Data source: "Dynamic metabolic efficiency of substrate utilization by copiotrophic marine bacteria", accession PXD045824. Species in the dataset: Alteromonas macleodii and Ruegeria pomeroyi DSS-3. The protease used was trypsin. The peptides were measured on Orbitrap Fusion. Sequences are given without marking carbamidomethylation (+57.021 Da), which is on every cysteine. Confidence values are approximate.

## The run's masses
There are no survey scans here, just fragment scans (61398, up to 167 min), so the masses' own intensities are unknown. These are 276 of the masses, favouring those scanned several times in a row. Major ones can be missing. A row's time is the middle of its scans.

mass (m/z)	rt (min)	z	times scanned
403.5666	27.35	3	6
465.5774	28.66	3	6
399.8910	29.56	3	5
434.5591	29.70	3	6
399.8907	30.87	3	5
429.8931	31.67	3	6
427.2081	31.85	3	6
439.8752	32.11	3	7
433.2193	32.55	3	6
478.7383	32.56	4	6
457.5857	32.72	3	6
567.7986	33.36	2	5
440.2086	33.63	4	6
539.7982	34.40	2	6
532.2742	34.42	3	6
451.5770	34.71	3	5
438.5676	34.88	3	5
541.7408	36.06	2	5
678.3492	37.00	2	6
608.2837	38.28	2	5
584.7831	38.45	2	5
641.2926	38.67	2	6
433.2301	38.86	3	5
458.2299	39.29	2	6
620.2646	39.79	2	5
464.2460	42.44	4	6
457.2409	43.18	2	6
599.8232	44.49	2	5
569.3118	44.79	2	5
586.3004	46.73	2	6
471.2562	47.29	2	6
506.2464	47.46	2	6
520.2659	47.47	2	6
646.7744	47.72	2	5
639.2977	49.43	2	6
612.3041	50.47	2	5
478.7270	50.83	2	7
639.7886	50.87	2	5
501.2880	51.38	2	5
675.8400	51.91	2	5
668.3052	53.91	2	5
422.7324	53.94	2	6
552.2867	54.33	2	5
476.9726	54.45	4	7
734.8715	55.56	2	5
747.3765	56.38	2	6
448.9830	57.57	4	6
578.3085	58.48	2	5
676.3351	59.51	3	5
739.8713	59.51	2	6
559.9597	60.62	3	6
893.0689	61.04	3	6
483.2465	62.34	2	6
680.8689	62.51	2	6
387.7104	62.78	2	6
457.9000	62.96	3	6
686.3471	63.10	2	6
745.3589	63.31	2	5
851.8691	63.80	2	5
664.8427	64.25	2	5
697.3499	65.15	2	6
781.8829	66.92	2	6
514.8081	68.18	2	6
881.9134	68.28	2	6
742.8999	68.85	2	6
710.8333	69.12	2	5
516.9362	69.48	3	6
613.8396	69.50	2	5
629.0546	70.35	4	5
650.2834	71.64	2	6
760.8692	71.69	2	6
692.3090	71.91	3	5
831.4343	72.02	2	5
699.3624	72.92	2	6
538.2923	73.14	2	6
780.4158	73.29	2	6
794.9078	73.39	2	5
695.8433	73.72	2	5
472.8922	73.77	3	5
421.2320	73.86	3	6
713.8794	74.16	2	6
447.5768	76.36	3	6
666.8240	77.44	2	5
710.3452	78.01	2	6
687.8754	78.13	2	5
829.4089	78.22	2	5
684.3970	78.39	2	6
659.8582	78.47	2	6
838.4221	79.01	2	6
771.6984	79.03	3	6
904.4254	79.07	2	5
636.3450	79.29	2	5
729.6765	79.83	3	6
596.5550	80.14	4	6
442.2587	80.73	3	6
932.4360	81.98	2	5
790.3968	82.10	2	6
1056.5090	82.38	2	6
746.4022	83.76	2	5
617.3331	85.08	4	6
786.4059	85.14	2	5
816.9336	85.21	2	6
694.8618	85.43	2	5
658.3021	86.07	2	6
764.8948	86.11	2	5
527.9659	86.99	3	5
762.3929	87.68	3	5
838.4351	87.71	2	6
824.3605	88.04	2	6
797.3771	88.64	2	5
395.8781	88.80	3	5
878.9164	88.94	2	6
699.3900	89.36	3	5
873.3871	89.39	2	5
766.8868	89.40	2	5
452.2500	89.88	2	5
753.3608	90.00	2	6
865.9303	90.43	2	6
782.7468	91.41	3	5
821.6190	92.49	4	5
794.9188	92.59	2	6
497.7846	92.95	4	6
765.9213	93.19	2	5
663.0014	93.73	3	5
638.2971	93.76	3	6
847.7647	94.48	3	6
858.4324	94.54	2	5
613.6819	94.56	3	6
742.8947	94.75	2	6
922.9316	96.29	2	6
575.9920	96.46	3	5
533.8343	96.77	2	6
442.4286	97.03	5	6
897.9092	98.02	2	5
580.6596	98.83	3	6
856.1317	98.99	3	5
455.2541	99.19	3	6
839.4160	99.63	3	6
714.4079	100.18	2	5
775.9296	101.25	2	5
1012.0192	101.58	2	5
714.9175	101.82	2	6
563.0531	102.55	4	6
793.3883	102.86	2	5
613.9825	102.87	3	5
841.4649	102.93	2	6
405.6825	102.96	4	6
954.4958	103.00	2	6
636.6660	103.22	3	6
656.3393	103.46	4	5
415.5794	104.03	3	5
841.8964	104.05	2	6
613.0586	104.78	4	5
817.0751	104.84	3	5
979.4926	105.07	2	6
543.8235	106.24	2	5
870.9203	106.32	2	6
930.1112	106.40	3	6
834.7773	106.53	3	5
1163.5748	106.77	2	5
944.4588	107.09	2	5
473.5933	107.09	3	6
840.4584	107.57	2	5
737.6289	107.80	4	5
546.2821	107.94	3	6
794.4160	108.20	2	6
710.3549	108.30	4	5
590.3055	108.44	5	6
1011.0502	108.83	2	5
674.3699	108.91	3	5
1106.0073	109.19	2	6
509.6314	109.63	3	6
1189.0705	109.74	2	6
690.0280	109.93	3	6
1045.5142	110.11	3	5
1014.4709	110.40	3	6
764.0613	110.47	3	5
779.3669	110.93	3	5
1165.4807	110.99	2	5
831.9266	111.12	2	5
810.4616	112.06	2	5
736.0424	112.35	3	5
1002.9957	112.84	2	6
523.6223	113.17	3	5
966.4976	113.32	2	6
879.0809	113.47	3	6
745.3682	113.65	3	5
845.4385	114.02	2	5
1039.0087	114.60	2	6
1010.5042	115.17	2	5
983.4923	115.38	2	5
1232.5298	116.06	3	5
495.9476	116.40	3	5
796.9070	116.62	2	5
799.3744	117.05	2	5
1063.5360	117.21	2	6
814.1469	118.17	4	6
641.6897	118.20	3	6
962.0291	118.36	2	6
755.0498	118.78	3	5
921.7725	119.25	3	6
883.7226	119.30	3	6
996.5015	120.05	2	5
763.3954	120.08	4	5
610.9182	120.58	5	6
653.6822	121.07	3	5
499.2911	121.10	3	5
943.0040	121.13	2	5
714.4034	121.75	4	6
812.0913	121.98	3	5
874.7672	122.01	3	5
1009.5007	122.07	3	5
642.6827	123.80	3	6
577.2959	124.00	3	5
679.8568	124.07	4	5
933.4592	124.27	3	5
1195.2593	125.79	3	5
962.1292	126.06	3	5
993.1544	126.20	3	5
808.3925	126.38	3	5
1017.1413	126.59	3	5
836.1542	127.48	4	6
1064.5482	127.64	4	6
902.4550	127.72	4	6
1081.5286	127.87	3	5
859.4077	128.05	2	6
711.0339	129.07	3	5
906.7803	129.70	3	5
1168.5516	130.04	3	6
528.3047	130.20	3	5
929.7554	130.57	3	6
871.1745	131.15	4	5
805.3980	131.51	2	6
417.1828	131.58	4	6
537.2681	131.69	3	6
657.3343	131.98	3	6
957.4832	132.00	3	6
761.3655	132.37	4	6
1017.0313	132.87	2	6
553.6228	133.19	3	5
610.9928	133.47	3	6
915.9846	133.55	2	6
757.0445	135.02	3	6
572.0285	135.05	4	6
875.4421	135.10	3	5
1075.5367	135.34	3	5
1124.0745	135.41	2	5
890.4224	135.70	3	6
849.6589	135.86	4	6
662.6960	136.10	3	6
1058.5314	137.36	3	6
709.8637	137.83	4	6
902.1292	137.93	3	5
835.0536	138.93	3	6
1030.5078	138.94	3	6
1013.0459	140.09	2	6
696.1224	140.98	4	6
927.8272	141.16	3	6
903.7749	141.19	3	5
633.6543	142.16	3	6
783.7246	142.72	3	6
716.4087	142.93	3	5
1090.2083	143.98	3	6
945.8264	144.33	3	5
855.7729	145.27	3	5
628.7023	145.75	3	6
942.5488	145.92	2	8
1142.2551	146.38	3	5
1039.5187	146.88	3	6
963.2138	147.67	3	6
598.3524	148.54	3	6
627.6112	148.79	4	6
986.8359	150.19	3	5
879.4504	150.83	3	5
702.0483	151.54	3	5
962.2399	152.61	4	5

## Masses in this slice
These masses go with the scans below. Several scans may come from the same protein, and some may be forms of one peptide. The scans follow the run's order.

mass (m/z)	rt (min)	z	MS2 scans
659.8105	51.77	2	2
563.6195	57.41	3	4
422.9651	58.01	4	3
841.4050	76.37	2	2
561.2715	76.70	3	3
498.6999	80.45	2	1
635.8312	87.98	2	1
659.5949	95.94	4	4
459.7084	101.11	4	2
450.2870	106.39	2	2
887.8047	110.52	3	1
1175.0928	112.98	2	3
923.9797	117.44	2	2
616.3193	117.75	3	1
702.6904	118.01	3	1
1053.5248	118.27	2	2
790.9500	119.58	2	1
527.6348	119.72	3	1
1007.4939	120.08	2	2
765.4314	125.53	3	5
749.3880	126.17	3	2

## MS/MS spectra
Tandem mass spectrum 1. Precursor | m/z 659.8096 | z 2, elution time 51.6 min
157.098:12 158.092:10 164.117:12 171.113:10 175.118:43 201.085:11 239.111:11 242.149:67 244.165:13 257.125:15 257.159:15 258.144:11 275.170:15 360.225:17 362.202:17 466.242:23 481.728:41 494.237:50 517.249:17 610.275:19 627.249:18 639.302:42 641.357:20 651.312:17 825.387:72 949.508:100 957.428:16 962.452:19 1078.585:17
Putative peptide: VGEAHWGGYSQK (almost certain)
Protein: Acrylyl-CoA reductase AcuI (acuI, Q5LS56)
Fragment ions:
- b2, 157.098
- int EA, 201.085
- y2-H2O, 257.159
- a3, 258.144
- y2, 275.170
- y3, 362.202
- a5, 466.242
- y8++, 481.728
- b5, 494.237
- y9++, 517.249
- y11++, 610.275
- y6, 639.302
- y7, 825.387
- b9, 957.428
- y8, 962.452

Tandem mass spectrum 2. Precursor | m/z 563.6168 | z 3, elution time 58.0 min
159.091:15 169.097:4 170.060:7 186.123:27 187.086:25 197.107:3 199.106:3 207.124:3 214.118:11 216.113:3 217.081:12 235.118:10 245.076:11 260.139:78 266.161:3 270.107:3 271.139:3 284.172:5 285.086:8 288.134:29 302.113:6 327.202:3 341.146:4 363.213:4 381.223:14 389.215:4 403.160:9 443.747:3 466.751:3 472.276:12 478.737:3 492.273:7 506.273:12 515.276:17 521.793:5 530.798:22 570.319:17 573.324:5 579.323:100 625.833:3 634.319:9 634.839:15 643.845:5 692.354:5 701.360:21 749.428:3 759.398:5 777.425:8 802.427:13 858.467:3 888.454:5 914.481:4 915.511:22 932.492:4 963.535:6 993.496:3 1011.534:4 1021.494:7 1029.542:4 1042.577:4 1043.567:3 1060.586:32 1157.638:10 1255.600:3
Putative peptide: TWDEPPSERPLPHK (almost certain)
Protein: NADH dehydrogenase subunit, putative (SPO1006, Q5LUP7)
Fragment ions:
- imm. W, 159.091
- int PH-CO, 207.124
- int SE, 217.081
- int PH, 235.118
- int DE, 245.076
- a2, 260.139
- y2-H2O, 266.161
- y2, 284.172
- b2, 288.134
- int WD, 302.113
- y3-H2O, 363.213
- y3, 381.223
- b3, 403.160
- y9-H2O++, 521.793
- y9++, 530.798
- y10-H2O++, 570.319
- y10++, 579.323
- y11-H2O++, 634.839
- y11++, 643.845
- y12-H2O++, 692.354
- y12++, 701.360
- y8, 963.535
- y9-H2O, 1042.577
- y9-NH3, 1043.567
- y9, 1060.586
- y10, 1157.638

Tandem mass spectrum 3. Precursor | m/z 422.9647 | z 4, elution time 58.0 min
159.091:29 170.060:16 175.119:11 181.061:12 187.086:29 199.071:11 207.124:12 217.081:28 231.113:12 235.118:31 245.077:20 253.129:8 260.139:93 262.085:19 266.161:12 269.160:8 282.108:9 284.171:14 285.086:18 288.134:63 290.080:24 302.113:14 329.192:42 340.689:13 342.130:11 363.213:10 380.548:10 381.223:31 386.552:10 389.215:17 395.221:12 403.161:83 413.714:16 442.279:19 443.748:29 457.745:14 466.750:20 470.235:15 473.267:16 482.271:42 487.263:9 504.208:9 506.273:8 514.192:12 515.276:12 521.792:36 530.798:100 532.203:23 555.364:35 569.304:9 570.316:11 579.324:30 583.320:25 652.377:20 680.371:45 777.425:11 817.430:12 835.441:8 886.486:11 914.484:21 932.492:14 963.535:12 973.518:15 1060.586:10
Same neutral mass as scan 2, in a different charge state and at about the same time. The peaks in common include that scan's b2, b3, y2, y3, y8, y9, y9++ and y10++.
Putative peptide: TWDEPPSERPLPHK (almost certain)
Protein: NADH dehydrogenase subunit, putative (SPO1006, Q5LUP7)
Fragment ions:
- imm. W, 159.091
- int SE-H2O, 199.071
- int PH-CO, 207.124
- int SE, 217.081
- int PH, 235.118
- int DE, 245.077
- a2, 260.139
- y2-H2O, 266.161
- y2, 284.171
- b2, 288.134
- int WD, 302.113
- int DEP, 342.130
- y3-H2O, 363.213
- y3, 381.223
- y10+++, 386.552
- b3, 403.161
- int PSER, 470.235
- y8-H2O++, 473.267
- y8++, 482.271
- a4, 504.208
- b4-H2O, 514.192
- y9-H2O++, 521.792
- y9++, 530.798
- b4, 532.203
- y10-H2O++, 570.316
- y10++, 579.324
- int PSERPL, 680.371
- y8, 963.535
- y9, 1060.586

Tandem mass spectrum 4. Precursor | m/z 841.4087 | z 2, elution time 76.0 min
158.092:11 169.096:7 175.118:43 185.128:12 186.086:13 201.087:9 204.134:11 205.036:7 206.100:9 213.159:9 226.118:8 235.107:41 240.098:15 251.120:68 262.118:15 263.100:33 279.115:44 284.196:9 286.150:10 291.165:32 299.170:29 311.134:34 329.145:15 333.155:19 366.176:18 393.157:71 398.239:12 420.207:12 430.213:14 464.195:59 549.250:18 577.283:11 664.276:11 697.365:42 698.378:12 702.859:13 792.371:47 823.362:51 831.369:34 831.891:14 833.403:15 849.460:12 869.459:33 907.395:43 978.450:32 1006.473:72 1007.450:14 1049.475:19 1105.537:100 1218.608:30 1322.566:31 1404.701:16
Putative peptide: MFNALVVDKDEESGK (almost certain)
Protein: Acrylyl-CoA reductase AcuI (acuI, Q5LS56)
Fragment ions:
- int NA-CO, 158.092
- int AL, 185.128
- int NA, 186.086
- y2, 204.134
- int LV, 213.159
- a2, 251.120
- int FN, 262.118
- b2, 279.115
- int ALV, 284.196
- y3, 291.165
- int NAL, 299.170
- int FNA, 333.155
- b3, 393.157
- int NALV, 398.239
- y4, 420.207
- b4, 464.195
- y5, 549.250
- b5, 577.283
- y6, 664.276
- y7, 792.371
- y8, 907.395
- y9, 1006.473
- y10, 1105.537
- y11, 1218.608

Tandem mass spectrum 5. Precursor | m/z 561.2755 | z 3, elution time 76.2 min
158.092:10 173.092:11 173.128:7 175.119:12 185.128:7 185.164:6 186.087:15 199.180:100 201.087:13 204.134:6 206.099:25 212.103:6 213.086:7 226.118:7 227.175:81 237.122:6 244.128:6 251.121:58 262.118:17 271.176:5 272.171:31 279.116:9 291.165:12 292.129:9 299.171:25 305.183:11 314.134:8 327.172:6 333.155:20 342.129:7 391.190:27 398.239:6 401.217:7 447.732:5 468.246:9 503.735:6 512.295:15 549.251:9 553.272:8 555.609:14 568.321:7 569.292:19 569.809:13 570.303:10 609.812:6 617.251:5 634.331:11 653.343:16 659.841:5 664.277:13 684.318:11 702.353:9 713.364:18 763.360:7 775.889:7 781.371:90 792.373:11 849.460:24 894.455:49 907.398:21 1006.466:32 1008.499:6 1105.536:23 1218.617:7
The same neutral mass as scan 4, in a different charge state and at about the same time. Recurring here: scan 4's y3, y5, y6, y7, y8, y9, y10 and y11.
Putative peptide: MFNALVVDKDEESGK (almost certain)
Protein: Acrylyl-CoA reductase AcuI (acuI, Q5LS56)
Fragment ions:
- y2, 204.134
- a2, 251.121
- b2, 279.116
- y3, 291.165
- int NAL, 299.171
- int FNA, 333.155
- int NALV, 398.239
- y9++, 503.735
- y5, 549.251
- y10++, 553.272
- y11++, 609.812
- y6, 664.277
- y13++, 702.353
- y14++, 775.889
- y7, 792.373
- y8, 907.398
- y9, 1006.466
- y10, 1105.536
- y11, 1218.617

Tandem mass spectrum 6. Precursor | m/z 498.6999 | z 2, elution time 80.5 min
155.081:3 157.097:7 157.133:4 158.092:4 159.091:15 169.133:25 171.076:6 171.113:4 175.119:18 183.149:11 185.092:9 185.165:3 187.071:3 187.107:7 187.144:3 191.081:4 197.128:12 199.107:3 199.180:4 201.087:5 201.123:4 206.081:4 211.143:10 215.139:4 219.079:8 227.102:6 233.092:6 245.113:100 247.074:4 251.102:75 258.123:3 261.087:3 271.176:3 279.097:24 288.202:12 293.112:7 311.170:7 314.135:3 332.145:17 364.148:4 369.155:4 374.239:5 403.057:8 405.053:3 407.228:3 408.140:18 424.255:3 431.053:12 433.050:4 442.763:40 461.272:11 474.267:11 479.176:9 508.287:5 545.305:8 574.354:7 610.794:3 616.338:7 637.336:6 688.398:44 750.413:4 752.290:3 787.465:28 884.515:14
Putative peptide: DYEAWSPE (almost certain)
Protein: NADH dehydrogenase subunit, putative (SPO1006, Q5LUP7)
Fragment ions:
- imm. W, 159.091
- y2-H2O, 227.102
- y2, 245.113
- a2, 251.102
- b2-H2O, 261.087
- b2, 279.097
- y3-H2O, 314.135
- y3, 332.145
- int YEA, 364.148
- b3, 408.140
- b4, 479.176
- b6, 752.290
Likely co-fragmented peptide: LPVNLSGGLK/2 at m/z 499.31, with b2 211.143, y4 374.239, b4 424.255, y5 461.272, y6 574.354, y7 688.398, y8 787.465, y9 884.515

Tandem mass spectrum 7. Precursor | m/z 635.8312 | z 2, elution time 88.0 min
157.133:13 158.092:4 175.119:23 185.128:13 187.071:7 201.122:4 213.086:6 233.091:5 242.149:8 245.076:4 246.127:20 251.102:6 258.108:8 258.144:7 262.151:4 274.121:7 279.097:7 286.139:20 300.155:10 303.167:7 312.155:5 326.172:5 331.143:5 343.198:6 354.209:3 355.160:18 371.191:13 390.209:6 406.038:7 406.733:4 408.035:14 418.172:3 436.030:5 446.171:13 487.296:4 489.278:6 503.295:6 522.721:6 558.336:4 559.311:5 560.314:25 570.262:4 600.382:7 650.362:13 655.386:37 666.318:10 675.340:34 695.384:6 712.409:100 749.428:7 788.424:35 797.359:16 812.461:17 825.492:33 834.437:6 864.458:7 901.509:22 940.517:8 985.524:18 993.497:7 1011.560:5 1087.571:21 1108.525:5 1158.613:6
Putative peptide: DGLCIGPGGGLVR (almost certain)
Protein: Acrylyl-CoA reductase AcuI (acuI, Q5LS56)
Fragment ions:
- y1-NH3, 158.092
- y1, 175.119
- a3, 258.144
- b3, 286.139
- int GLC, 331.143
- a4, 418.172
- b4, 446.171
- y6, 558.336
- y7, 655.386
- y8-NH3, 695.384
- y8, 712.409
- y9, 825.492
- y10, 985.524
Likely co-fragmented peptide: LAGELLDAVQSR/2 at m/z 636.35, with b2 185.128, b3 242.149, y2 262.151, b4 371.191, y3 390.209, y4 489.278, y5 560.314, y6 675.340, y7 788.424, y8 901.509, y10 1087.571, y11 1158.613

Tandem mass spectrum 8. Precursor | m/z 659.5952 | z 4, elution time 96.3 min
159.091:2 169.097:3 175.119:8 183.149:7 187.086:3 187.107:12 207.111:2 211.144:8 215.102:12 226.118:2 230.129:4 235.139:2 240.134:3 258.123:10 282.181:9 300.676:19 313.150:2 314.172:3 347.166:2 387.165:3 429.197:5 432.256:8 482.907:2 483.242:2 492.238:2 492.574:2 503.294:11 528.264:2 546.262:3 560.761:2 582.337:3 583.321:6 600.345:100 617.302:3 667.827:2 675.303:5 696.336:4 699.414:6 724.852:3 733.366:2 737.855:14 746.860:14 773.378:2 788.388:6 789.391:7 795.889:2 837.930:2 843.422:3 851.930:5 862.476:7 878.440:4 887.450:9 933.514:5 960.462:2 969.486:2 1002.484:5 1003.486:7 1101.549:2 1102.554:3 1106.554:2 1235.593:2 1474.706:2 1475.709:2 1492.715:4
Putative peptide: AWEKPHQENLTGTPLAYVPAGSLR (almost certain)
Protein: NADH dehydrogenase subunit, putative (SPO1006, Q5LUP7)
Fragment ions:
- imm. W, 159.091
- int PA, 169.097
- y1, 175.119
- int PL-CO, 183.149
- int PL, 211.144
- int PAG, 226.118
- a2, 230.129
- b2, 258.123
- int PLA, 282.181
- y6++, 300.676
- int PAGS, 313.150
- b3, 387.165
- y4, 432.256
- y5, 503.294
- b9++, 560.761
- y6-H2O, 582.337
- y6-NH3, 583.321
- y6, 600.345
- b10++, 617.302
- b11++, 667.827
- b12++, 696.336
- y7, 699.414
- b13-H2O++, 737.855
- b13++, 746.860
- b15-NH3++, 843.422
- b15++, 851.930
- y8, 862.476
- b16-H2O++, 878.440
- b16++, 887.450
- y9, 933.514
- b17-NH3++, 960.462
- b20++, 1102.554
- b13-H2O, 1474.706
- b13-H2O M+1, 1475.709
- b13, 1492.715

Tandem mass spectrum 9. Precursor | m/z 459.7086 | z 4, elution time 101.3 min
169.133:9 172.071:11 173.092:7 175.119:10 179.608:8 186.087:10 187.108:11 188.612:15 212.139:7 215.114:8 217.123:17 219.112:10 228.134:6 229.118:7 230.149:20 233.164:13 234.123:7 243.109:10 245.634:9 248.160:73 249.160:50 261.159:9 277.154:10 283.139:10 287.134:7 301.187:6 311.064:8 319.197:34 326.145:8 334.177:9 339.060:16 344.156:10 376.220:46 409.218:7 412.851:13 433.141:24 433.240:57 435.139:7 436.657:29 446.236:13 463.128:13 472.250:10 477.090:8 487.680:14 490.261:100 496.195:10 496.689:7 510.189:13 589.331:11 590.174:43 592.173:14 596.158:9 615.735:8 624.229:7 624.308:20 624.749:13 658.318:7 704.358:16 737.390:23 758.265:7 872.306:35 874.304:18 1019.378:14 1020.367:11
Putative peptide: none found

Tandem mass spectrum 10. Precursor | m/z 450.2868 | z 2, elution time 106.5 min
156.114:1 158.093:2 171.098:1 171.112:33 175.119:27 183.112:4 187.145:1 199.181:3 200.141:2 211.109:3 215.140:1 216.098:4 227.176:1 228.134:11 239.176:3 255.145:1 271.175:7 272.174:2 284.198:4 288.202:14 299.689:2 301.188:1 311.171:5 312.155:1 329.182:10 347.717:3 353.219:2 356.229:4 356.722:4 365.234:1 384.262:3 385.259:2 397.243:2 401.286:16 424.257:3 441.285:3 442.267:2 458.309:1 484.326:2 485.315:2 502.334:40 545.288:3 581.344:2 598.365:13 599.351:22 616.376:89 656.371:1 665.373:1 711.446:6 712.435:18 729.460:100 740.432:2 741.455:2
Putative peptide: GILNTLLR (almost certain)
Protein: NADH dehydrogenase subunit, putative (SPO1006, Q5LUP7)
Fragment ions:
- y1-NH3, 158.093
- b2, 171.112
- y1, 175.119
- int TL-CO, 187.145
- int IL-CO, 199.181
- int LN-CO, 200.141
- int TL, 215.140
- int NT, 216.098
- int IL, 227.176
- int LN, 228.134
- y2-NH3, 271.175
- b3, 284.198
- y2, 288.202
- y5-H2O++, 299.689
- int LNT-H2O, 311.171
- int LNT, 329.182
- y6-H2O++, 356.229
- y6-NH3++, 356.722
- y6++, 365.234
- y3-NH3, 384.262
- y3, 401.286
- precursor-H2O++, 441.285
- int ILNT, 442.267
- y4-H2O, 484.326
- y4, 502.334
- y5-H2O, 598.365
- y5-NH3, 599.351
- y5, 616.376
- y6-H2O, 711.446
- y6-NH3, 712.435
- y6, 729.460

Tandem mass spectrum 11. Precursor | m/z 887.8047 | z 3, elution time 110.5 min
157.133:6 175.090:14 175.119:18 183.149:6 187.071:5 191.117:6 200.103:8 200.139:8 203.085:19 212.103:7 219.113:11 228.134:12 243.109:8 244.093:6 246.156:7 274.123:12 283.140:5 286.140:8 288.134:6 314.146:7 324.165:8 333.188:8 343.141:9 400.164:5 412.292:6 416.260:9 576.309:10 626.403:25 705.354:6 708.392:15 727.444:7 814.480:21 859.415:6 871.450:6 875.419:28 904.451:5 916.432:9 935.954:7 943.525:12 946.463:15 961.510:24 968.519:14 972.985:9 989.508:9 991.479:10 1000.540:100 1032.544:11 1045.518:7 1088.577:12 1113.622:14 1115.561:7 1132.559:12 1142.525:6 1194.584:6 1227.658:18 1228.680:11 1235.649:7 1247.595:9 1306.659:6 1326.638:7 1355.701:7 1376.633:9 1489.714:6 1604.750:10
Putative peptide: AIKVGGNYGEVFAQNIGESTPIGLAR (almost certain)
Protein: Glutamate/glutamine/aspartate/asparagine ABC transporter, periplasmic substrate-binding protein (SPO0519, Q5LW24)
Fragment ions:
- a2, 157.133
- y1, 175.119
- y2, 246.156
- int GEV, 286.140
- int AQN, 314.146
- b4, 412.292
- y4, 416.260
- y6, 626.403
- y7, 727.444
- y8, 814.480
- y9, 943.525
- a10, 961.510
- b10, 989.508
- y10, 1000.540
- b11, 1088.577
- y11, 1113.622
- y12, 1227.658
- b12, 1235.649
- b13, 1306.659
- y13, 1355.701
Likely co-fragmented peptide: GGPGMQEMLYPTSYLK/2 at m/z 886.42, with b3 212.103, b5 400.164, y6 708.392, y7 871.450

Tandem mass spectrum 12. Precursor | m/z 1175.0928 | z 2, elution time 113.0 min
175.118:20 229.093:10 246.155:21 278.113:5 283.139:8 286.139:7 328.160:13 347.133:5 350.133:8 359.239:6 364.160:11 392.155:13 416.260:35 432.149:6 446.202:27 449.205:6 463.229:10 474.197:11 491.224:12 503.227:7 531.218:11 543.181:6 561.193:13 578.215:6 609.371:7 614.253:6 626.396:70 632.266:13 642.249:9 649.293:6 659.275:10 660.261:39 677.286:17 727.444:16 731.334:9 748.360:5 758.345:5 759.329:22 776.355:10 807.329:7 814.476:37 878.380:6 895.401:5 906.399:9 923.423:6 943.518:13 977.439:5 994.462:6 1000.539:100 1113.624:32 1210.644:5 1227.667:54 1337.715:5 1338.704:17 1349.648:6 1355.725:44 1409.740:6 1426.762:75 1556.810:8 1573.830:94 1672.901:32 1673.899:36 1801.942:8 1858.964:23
Compared with scan 11, the neutral mass is about 312.22 Da lighter. Shared peaks include that scan's y6, y7, y8, y9, y10, y11, y12 and y13. Moved by the same mass: scan 11's b10 to 677.286 (b7 here), b11 to 776.355 (b8 here), b12 to 923.423 (b9 here).
Putative peptide: VGGNYGEVFAQNIGESTPIGLAR (almost certain)
Protein: Glutamate/glutamine/aspartate/asparagine ABC transporter, periplasmic substrate-binding protein (SPO0519, Q5LW24)
Fragment ions:
- y1, 175.118
- int GGN, 229.093
- y2, 246.155
- int NY, 278.113
- int GEV, 286.139
- b4, 328.160
- int YGE, 350.133
- y3, 359.239
- int GGNY, 392.155
- y4, 416.260
- int YGEV, 449.205
- a5, 463.229
- b5-NH3, 474.197
- b5, 491.224
- b6-NH3, 531.218
- y6-NH3, 609.371
- y6, 626.396
- a7, 649.293
- b7-H2O, 659.275
- b7-NH3, 660.261
- b7, 677.286
- y7, 727.444
- a8, 748.360
- b8-H2O, 758.345
- b8-NH3, 759.329
- b8, 776.355
- y8, 814.476
- b9-NH3, 906.399
- b9, 923.423
- y9, 943.518
- b10-NH3, 977.439
- b10, 994.462
- y10, 1000.539
- y11, 1113.624
- y12-NH3, 1210.644
- y12, 1227.667
- y13-H2O, 1337.715
- y13-NH3, 1338.704
- b13, 1349.648
- y13, 1355.725
- y14-NH3, 1409.740
- y14, 1426.762
- y15-NH3, 1556.810
- y15, 1573.830
- y16, 1672.901
- y16 M+1, 1673.899
- y17, 1801.942
- y18, 1858.964

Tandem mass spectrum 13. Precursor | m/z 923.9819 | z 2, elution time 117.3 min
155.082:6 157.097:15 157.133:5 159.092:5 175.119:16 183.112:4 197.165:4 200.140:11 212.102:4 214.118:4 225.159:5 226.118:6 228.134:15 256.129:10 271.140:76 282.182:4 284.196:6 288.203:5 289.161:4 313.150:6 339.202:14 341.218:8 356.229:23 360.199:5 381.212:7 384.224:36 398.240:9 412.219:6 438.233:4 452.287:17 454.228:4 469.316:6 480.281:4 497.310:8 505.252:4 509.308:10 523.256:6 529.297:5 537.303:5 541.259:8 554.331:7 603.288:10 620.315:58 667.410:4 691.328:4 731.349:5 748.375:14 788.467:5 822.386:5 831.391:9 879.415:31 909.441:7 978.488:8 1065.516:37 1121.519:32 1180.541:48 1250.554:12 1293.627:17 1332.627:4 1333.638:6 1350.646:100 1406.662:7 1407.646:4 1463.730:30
Putative peptide: GVNLLGIDSVMQPYANR (highly likely)
Protein: Acrylyl-CoA reductase AcuI (acuI, Q5LS56)
Fragment ions:
- b2, 157.097
- y1, 175.119
- int NL-CO, 200.140
- int VN, 214.118
- int QP, 226.118
- int NL, 228.134
- b3, 271.140
- int LLG, 284.196
- y2, 289.161
- int NLL, 341.218
- a4, 356.229
- y3, 360.199
- b4, 384.224
- int NLLG, 398.240
- a5, 469.316
- b5-NH3, 480.281
- b5, 497.310
- b6-NH3, 537.303
- b6, 554.331
- y5-NH3, 603.288
- y5, 620.315
- b7, 667.410
- y6-NH3, 731.349
- y6, 748.375
- y7, 879.415
- y8, 978.488
- y9, 1065.516
- y10, 1180.541
- y11, 1293.627
- y12-H2O, 1332.627
- y12, 1350.646
- y13, 1463.730
Likely co-fragmented peptide: ALPGTGVEPDAFWAGMAR/2 at m/z 923.45, with b3 282.182, b4 339.202, y5 505.252, y8 909.441, y10 1121.519

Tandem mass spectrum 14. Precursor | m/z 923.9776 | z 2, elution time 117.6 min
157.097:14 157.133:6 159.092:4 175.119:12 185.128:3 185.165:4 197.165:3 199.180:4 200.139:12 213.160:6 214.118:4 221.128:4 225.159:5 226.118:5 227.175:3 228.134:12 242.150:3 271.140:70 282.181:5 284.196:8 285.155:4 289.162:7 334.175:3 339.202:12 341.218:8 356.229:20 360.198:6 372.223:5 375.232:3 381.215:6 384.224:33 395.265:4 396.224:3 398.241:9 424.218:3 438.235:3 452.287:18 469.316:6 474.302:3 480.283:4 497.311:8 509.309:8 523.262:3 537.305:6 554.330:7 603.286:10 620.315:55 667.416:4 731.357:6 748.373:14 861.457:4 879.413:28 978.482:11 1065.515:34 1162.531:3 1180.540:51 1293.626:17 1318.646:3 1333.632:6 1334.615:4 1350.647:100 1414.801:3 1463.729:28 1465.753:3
The same precursor as scan 13 and at about the same time. Recurring here: that scan's y6, y7, y8, y9, y10, y11, y12 and y13.
Putative peptide: GVNLLGIDSVMQPYANR (almost certain)
Protein: Acrylyl-CoA reductase AcuI (acuI, Q5LS56)
Fragment ions:
- b2, 157.097
- y1, 175.119
- int LL-CO, 199.180
- int NL-CO, 200.139
- int VN, 214.118
- int QP, 226.118
- int LL, 227.175
- int NL, 228.134
- b3, 271.140
- int LLG, 284.196
- y2, 289.162
- int NLL, 341.218
- a4, 356.229
- y3, 360.198
- b4, 384.224
- int NLLG, 398.241
- a5, 469.316
- b5-NH3, 480.283
- b5, 497.311
- y4, 523.262
- b6-NH3, 537.305
- b6, 554.330
- y5-NH3, 603.286
- y5, 620.315
- b7, 667.416
- y6, 748.373
- y7, 879.413
- y8, 978.482
- y9, 1065.515
- y10-H2O, 1162.531
- y10, 1180.540
- y11, 1293.626
- y12-NH3, 1333.632
- y12, 1350.647
- y13, 1463.729

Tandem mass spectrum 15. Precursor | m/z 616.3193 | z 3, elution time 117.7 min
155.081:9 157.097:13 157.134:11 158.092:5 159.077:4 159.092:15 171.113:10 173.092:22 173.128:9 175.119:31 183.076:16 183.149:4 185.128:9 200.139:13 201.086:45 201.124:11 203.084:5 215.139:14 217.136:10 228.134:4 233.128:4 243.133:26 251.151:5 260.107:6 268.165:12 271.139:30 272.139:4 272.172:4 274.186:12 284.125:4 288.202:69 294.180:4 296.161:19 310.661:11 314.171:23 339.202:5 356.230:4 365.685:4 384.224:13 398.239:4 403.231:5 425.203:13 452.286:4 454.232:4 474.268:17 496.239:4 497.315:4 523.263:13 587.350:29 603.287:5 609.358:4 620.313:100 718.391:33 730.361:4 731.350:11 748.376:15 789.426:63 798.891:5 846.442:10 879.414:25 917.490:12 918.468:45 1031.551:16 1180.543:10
Same neutral mass as scan 14, at another charge and at about the same time. The peaks in common include that scan's b4, b5, y1, y4, y5, y6, y7 and y10.
Putative peptide: GVNLLGIDSVMQPYANR (almost certain)
Protein: Acrylyl-CoA reductase AcuI (acuI, Q5LS56)
Fragment ions:
- b2, 157.097
- y1-NH3, 158.092
- y1, 175.119
- b3, 271.139
- y2-NH3, 272.139
- y5++, 310.661
- a4, 356.230
- b4, 384.224
- int NLLG, 398.239
- b5, 497.315
- y4, 523.263
- y5-NH3, 603.287
- y5, 620.313
- y6-NH3, 731.350
- y6, 748.376
- y7, 879.414
- y10, 1180.543

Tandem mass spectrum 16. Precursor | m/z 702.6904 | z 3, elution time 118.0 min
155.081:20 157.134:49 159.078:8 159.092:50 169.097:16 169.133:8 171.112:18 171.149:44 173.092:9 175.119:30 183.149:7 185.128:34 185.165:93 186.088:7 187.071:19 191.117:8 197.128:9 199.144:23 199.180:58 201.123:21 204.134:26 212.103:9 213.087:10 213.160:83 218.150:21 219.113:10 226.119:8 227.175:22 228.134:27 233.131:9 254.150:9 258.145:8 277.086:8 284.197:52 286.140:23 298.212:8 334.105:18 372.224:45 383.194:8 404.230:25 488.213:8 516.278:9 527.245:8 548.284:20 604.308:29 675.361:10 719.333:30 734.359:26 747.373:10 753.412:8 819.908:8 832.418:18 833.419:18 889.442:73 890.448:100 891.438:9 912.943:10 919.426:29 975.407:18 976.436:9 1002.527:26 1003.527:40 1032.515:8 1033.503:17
Putative peptide: ILGSEGTLGEM[+15.9949]LGLDAEWAK (highly likely)
Protein: Glutamate/glutamine/aspartate/asparagine ABC transporter, periplasmic substrate-binding protein (SPO0519, Q5LW24)
Fragment ions:
- imm. W, 159.092
- a2, 199.180
- y2-NH3, 201.123
- y2, 218.150
- b2, 227.175
- int LGS, 258.145
- b3, 284.197
- int GLD, 286.140
- int GEM[+15.9949], 334.105
- y3, 404.230
- y5, 604.308
- y6, 719.333
- b8-H2O, 753.412
- y7, 832.418
- y7 M+1, 833.419
- y8, 889.442
- y9, 1002.527

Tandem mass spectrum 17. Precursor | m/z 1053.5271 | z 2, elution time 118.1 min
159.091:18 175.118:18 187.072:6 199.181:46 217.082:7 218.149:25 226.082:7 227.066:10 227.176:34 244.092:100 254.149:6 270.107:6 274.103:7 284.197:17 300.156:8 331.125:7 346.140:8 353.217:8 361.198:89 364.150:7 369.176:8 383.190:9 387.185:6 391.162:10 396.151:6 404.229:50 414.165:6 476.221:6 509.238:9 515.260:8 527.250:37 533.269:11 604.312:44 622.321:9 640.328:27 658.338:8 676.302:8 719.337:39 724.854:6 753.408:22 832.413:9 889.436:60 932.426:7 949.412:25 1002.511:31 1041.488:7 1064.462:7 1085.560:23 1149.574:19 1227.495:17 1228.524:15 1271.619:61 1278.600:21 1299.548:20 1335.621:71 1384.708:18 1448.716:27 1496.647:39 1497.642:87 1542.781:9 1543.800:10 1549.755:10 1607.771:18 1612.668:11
Same neutral mass as scan 16, at another charge and at about the same time. Recurring here: scan 16's b3, y2, y3, y5, y6, y7, y8 and y9.
Putative peptide: ILGSEGTLGEM[+15.9949]LGLDAEWAK (almost certain)
Protein: Glutamate/glutamine/aspartate/asparagine ABC transporter, periplasmic substrate-binding protein (SPO0519, Q5LW24)
Fragment ions:
- imm. W, 159.091
- int EG, 187.072
- a2, 199.181
- int SE, 217.082
- y2, 218.149
- b2, 227.176
- int GSE, 274.103
- b3, 284.197
- int LGE, 300.156
- int GSEG, 331.125
- b4-H2O, 353.217
- int LGSE, 387.185
- y3, 404.229
- y4-H2O, 515.260
- y4, 533.269
- y5, 604.312
- b7-H2O, 640.328
- b7, 658.338
- y6, 719.337
- y13++, 724.854
- b8-H2O, 753.408
- y7, 832.413
- y8, 889.436
- y9, 1002.511
- y10-CH4SO, 1085.560
- y10, 1149.574
- y12-CH4SO, 1271.619
- y11, 1278.600
- y12, 1335.621
- y13-CH4SO, 1384.708
- y13, 1448.716
- y15-CH4SO, 1542.781
- y14, 1549.755

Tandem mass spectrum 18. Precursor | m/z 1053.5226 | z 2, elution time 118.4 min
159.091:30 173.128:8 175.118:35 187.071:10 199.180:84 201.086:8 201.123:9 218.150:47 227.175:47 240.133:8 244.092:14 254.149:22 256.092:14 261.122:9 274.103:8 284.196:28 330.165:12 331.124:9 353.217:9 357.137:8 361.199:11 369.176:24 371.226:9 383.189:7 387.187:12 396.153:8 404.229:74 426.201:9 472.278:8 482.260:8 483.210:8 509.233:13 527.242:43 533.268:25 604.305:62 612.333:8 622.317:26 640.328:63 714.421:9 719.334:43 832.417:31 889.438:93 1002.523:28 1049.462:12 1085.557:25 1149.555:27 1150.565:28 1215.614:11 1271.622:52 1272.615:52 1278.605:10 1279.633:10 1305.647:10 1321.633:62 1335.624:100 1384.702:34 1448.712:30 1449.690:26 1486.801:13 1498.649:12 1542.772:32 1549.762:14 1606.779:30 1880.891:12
Same precursor as scan 17 and at about the same time. Shared peaks include scan 17's y7, y8, y9, y10, y11, y12, y13 and y14.
Putative peptide: ILGSEGTLGEM[+15.9949]LGLDAEWAK (almost certain)
Protein: Glutamate/glutamine/aspartate/asparagine ABC transporter, periplasmic substrate-binding protein (SPO0519, Q5LW24)
Fragment ions:
- imm. W, 159.091
- int EG, 187.071
- a2, 199.180
- int AE, 201.086
- y2-NH3, 201.123
- y2, 218.150
- b2, 227.175
- int GSE-H2O, 256.092
- int GSE, 274.103
- b3, 284.196
- int GSEG, 331.124
- b4-H2O, 353.217
- b4, 371.226
- int LGSE, 387.187
- y3, 404.229
- b5-H2O, 482.260
- y4, 533.268
- y5, 604.305
- b7-H2O, 640.328
- y6, 719.334
- y7, 832.417
- y8, 889.438
- y9, 1002.523
- y10-CH4SO, 1085.557
- y10, 1149.555
- y10 M+1, 1150.565
- y12-CH4SO, 1271.622
- y12-CH4SO M+1, 1272.615
- y11, 1278.605
- y12, 1335.624
- y13-CH4SO, 1384.702
- y13, 1448.712
- y15-CH4SO, 1542.772
- y14, 1549.762
- y15, 1606.779

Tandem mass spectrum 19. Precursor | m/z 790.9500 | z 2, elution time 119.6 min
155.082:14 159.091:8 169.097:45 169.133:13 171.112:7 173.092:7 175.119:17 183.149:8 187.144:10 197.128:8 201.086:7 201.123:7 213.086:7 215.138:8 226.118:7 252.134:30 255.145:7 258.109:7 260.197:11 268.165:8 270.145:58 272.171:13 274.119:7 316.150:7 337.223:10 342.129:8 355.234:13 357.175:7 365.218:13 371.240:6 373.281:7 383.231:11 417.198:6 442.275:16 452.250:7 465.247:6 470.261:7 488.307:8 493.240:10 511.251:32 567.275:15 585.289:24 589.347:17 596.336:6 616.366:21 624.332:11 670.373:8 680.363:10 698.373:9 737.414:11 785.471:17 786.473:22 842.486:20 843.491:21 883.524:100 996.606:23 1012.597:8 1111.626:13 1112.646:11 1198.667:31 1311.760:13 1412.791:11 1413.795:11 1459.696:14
Putative peptide: PATLSDLPGLGADILK (almost certain)
Protein: Acrylyl-CoA reductase AcuI (acuI, Q5LS56)
Fragment ions:
- int PG, 155.082
- b2, 169.097
- int GL, 171.112
- int AT, 173.092
- int TL-CO, 187.144
- int TL-H2O, 197.128
- int LS, 201.123
- int TL, 215.138
- b3-H2O, 252.134
- y2, 260.197
- int LPG, 268.165
- b3, 270.145
- int LSD, 316.150
- a4, 355.234
- int LGAD, 357.175
- b4-H2O, 365.218
- y3, 373.281
- b4, 383.231
- int TLSD, 417.198
- b5-H2O, 452.250
- b5, 470.261
- y4, 488.307
- int PGLGAD, 511.251
- b6-H2O, 567.275
- b6, 585.289
- y6, 616.366
- a7, 670.373
- b7-H2O, 680.363
- b7, 698.373
- y8, 786.473
- y9, 883.524
- y10, 996.606
- y11, 1111.626
- y12, 1198.667
- y13, 1311.760
- y14, 1412.791
- y14 M+1, 1413.795

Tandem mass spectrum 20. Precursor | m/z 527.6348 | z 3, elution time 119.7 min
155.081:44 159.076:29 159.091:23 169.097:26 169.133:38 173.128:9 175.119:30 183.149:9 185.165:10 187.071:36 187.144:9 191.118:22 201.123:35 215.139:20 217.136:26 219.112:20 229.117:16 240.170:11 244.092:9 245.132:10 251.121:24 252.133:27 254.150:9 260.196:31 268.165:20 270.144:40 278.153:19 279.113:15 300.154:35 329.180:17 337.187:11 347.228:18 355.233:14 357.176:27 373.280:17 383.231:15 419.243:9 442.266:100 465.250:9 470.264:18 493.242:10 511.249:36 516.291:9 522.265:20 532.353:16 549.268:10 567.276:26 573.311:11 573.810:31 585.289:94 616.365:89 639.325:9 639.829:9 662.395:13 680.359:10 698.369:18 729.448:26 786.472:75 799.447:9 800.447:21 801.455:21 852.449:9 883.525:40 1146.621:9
The same neutral mass as scan 19, at another charge and at about the same time. Recurring here: that scan's b5, b6, b7, y2, y3, y6, y8 and y9.
Putative peptide: PATLSDLPGLGADILK (almost certain)
Protein: Acrylyl-CoA reductase AcuI (acuI, Q5LS56)
Fragment ions:
- int PG, 155.081
- int AD-CO, 159.076
- b2, 169.097
- int LS-CO, 173.128
- int AD, 187.071
- y3++, 187.144
- int LS, 201.123
- int TL, 215.139
- int DL, 229.117
- int GAD, 244.092
- b3-H2O, 252.133
- y2, 260.196
- int LPG, 268.165
- b3, 270.144
- int ADI, 300.154
- a4, 355.233
- int LGAD, 357.176
- y3, 373.280
- b4, 383.231
- y9++, 442.266
- b5, 470.264
- int PGLGAD, 511.249
- b6-H2O, 567.276
- b6, 585.289
- y6, 616.365
- b7-H2O, 680.359
- b7, 698.369
- y7, 729.448
- y8, 786.472
- b9, 852.449
- y9, 883.525

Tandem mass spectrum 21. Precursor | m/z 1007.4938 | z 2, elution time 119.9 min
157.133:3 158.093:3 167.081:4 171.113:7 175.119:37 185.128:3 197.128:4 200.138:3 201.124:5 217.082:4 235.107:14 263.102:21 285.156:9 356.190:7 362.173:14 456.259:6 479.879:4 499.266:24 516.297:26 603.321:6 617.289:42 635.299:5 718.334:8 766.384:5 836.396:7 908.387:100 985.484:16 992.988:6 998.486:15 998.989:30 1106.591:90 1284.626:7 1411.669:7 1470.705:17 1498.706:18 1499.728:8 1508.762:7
Putative peptide: GLNAQWTDGGLLYSPPFR with a sodium ion in place of a proton (+21.982 Da); the site is not settled (about even)
Protein: Glutamate/glutamine/aspartate/asparagine ABC transporter, periplasmic substrate-binding protein (SPO0519, Q5LW24), if the peptide is right
Fragment ions:
- y1-NH3, 158.093
- b2, 171.113
- y1, 175.119
- b3, 285.156
- b4, 356.190
- y4-NH3, 499.266
- y4, 516.297
- y5, 603.321
- y6, 766.384
- b8, 908.387
- precursor-H2O++, 998.486
- precursor-NH3++, 998.989
- y10, 1106.591
- b13, 1411.669
- a14, 1470.705
- b14, 1498.706

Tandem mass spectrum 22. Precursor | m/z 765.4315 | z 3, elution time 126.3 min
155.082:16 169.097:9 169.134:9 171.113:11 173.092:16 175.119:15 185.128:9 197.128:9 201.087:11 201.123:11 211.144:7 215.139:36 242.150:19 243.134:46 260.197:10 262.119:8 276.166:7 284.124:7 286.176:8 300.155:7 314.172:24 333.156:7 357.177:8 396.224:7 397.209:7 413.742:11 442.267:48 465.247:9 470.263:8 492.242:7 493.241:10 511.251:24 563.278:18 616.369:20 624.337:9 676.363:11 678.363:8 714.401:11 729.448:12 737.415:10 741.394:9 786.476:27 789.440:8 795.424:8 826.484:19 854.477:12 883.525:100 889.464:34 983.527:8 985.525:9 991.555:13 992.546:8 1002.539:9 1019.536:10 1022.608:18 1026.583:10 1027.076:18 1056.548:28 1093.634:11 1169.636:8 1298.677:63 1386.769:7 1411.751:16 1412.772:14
Relative to scan 19, the neutral mass is about 713.39 Da heavier. Recurring here: that scan's y2, y6, y8, y9 and y14. Moved by the same mass: scan 19's b3 to 983.527 (b9 here), b6 to 1298.677 (b12 here), b7 to 1411.751 (b13 here).
Putative peptide: LEAMIRPATLSDLPGLGADILK (almost certain)
Protein: Acrylyl-CoA reductase AcuI (acuI, Q5LS56)
Fragment ions:
- int PG, 155.082
- int PA, 169.097
- int GL, 171.113
- int AT, 173.092
- int EA, 201.087
- int LS, 201.123
- int LP, 211.144
- a2, 215.139
- int LGA, 242.150
- b2, 243.134
- y2, 260.197
- a3, 286.176
- int ADI, 300.155
- b3, 314.172
- int LGAD, 357.177
- int PGLGA, 396.224
- y9++, 442.267
- int PATLS, 470.263
- int PGLGAD, 511.251
- y6, 616.369
- b6, 714.401
- y7, 729.448
- y8, 786.476
- y9, 883.525
- b9, 983.527
- y20++, 1026.583
- y11-H2O, 1093.634
- b12, 1298.677
- b13, 1411.751
- y14, 1412.772
Likely co-fragmented peptide: FNAALTQISAMQTELLASETR/3 at m/z 765.73, with y1 175.119, b2 262.119, y2 276.166, b3 333.156, y4 492.242, y5 563.278, y6 676.363, y9 1019.536

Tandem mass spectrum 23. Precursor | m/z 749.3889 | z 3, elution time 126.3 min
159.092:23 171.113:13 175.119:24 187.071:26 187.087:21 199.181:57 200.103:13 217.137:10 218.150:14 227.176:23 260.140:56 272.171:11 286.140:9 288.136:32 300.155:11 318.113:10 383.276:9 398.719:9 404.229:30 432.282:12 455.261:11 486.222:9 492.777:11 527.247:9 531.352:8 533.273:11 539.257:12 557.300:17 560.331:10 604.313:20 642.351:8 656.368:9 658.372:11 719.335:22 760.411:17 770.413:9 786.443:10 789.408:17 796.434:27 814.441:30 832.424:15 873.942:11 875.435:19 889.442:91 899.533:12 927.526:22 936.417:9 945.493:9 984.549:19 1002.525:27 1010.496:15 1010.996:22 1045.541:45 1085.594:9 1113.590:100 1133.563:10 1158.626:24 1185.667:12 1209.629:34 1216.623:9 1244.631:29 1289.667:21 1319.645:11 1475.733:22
Compared with scan 17, the neutral mass is about 140.11 Da heavier. Recurring here: that scan's b2. Moved by the same mass: scan 17's y10 to 1289.667 (y11 here), y12 to 1475.733 (y13 here).
Putative peptide: ILGSEGTLGEMLGLDAEWAKR (almost certain)
Protein: Glutamate/glutamine/aspartate/asparagine ABC transporter, periplasmic substrate-binding protein (SPO0519, Q5LW24)
Fragment ions:
- imm. W, 159.092
- y1, 175.119
- a2, 199.181
- b2, 227.176
- int GLD, 286.140
- int LGE, 300.155
- int GEM, 318.113
- y4, 560.331
- y6, 760.411
- y16++, 873.942
- y7, 875.435
- y19++, 1010.496
- y19++ M+1, 1010.996
- y9, 1045.541
- y10, 1158.626
- y11, 1289.667
- y13, 1475.733

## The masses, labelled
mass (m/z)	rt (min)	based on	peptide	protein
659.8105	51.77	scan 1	VGEAHWGGYSQK	acuI
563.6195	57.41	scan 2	TWDEPPSERPLPHK	NADH dehydrogenase subunit, putative (Q5LUP7)
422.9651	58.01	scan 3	TWDEPPSERPLPHK	NADH dehydrogenase subunit, putative (Q5LUP7)
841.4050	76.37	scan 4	MFNALVVDKDEESGK	acuI
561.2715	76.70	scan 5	MFNALVVDKDEESGK	acuI
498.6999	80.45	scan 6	DYEAWSPE	NADH dehydrogenase subunit, putative (Q5LUP7)
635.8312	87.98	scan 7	DGLCIGPGGGLVR	acuI
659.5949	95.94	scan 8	AWEKPHQENLTGTPLAYVPAGSLR	NADH dehydrogenase subunit, putative (Q5LUP7)
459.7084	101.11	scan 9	unassigned	-
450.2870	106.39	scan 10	GILNTLLR	NADH dehydrogenase subunit, putative (Q5LUP7)
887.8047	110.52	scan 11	AIKVGGNYGEVFAQNIGESTPIGLAR	Glutamate/glutamine/aspartate/asparagine ABC transporter, periplasmic substrate-binding protein (Q5LW24)
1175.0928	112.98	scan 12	VGGNYGEVFAQNIGESTPIGLAR	Glutamate/glutamine/aspartate/asparagine ABC transporter, periplasmic substrate-binding protein (Q5LW24)
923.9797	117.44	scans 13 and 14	GVNLLGIDSVMQPYANR	acuI
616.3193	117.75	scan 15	GVNLLGIDSVMQPYANR	acuI
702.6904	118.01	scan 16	ILGSEGTLGEM[+15.9949]LGLDAEWAK	Glutamate/glutamine/aspartate/asparagine ABC transporter, periplasmic substrate-binding protein (Q5LW24)
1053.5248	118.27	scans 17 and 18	ILGSEGTLGEM[+15.9949]LGLDAEWAK	Glutamate/glutamine/aspartate/asparagine ABC transporter, periplasmic substrate-binding protein (Q5LW24)
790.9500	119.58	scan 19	PATLSDLPGLGADILK	acuI
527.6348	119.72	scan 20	PATLSDLPGLGADILK	acuI
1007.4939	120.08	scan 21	GLNAQWTDGGLLYSPPFR + a sodium ion in place of a proton (+21.982 Da) (site open) (only a guess)	Glutamate/glutamine/aspartate/asparagine ABC transporter, periplasmic substrate-binding protein (Q5LW24), if the peptide is right
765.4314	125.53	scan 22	LEAMIRPATLSDLPGLGADILK	acuI
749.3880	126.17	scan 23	ILGSEGTLGEMLGLDAEWAKR	Glutamate/glutamine/aspartate/asparagine ABC transporter, periplasmic substrate-binding protein (Q5LW24)

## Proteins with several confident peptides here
- Scans 1, 4, 5, 7, 13, 14, 15, 19, 20 and 22: 6 peptides of Acrylyl-CoA reductase AcuI (acuI, Q5LS56). These scans cover residues 1-15, 46-58, 93-104, 264-280 and 296-317 of its 330 residues.
- Scans 2, 3, 6, 8 and 10: 4 peptides of NADH dehydrogenase subunit, putative (SPO1006, Q5LUP7). These scans cover residues 2-9, 74-111 and 120-127 of its 127 residues.
- Scans 11, 12, 16, 17, 18 and 23: 4 peptides of Glutamate/glutamine/aspartate/asparagine ABC transporter, periplasmic substrate-binding protein (SPO0519, Q5LW24). These scans cover residues 316-362 of its 380 residues. Scan 21 may belong here too.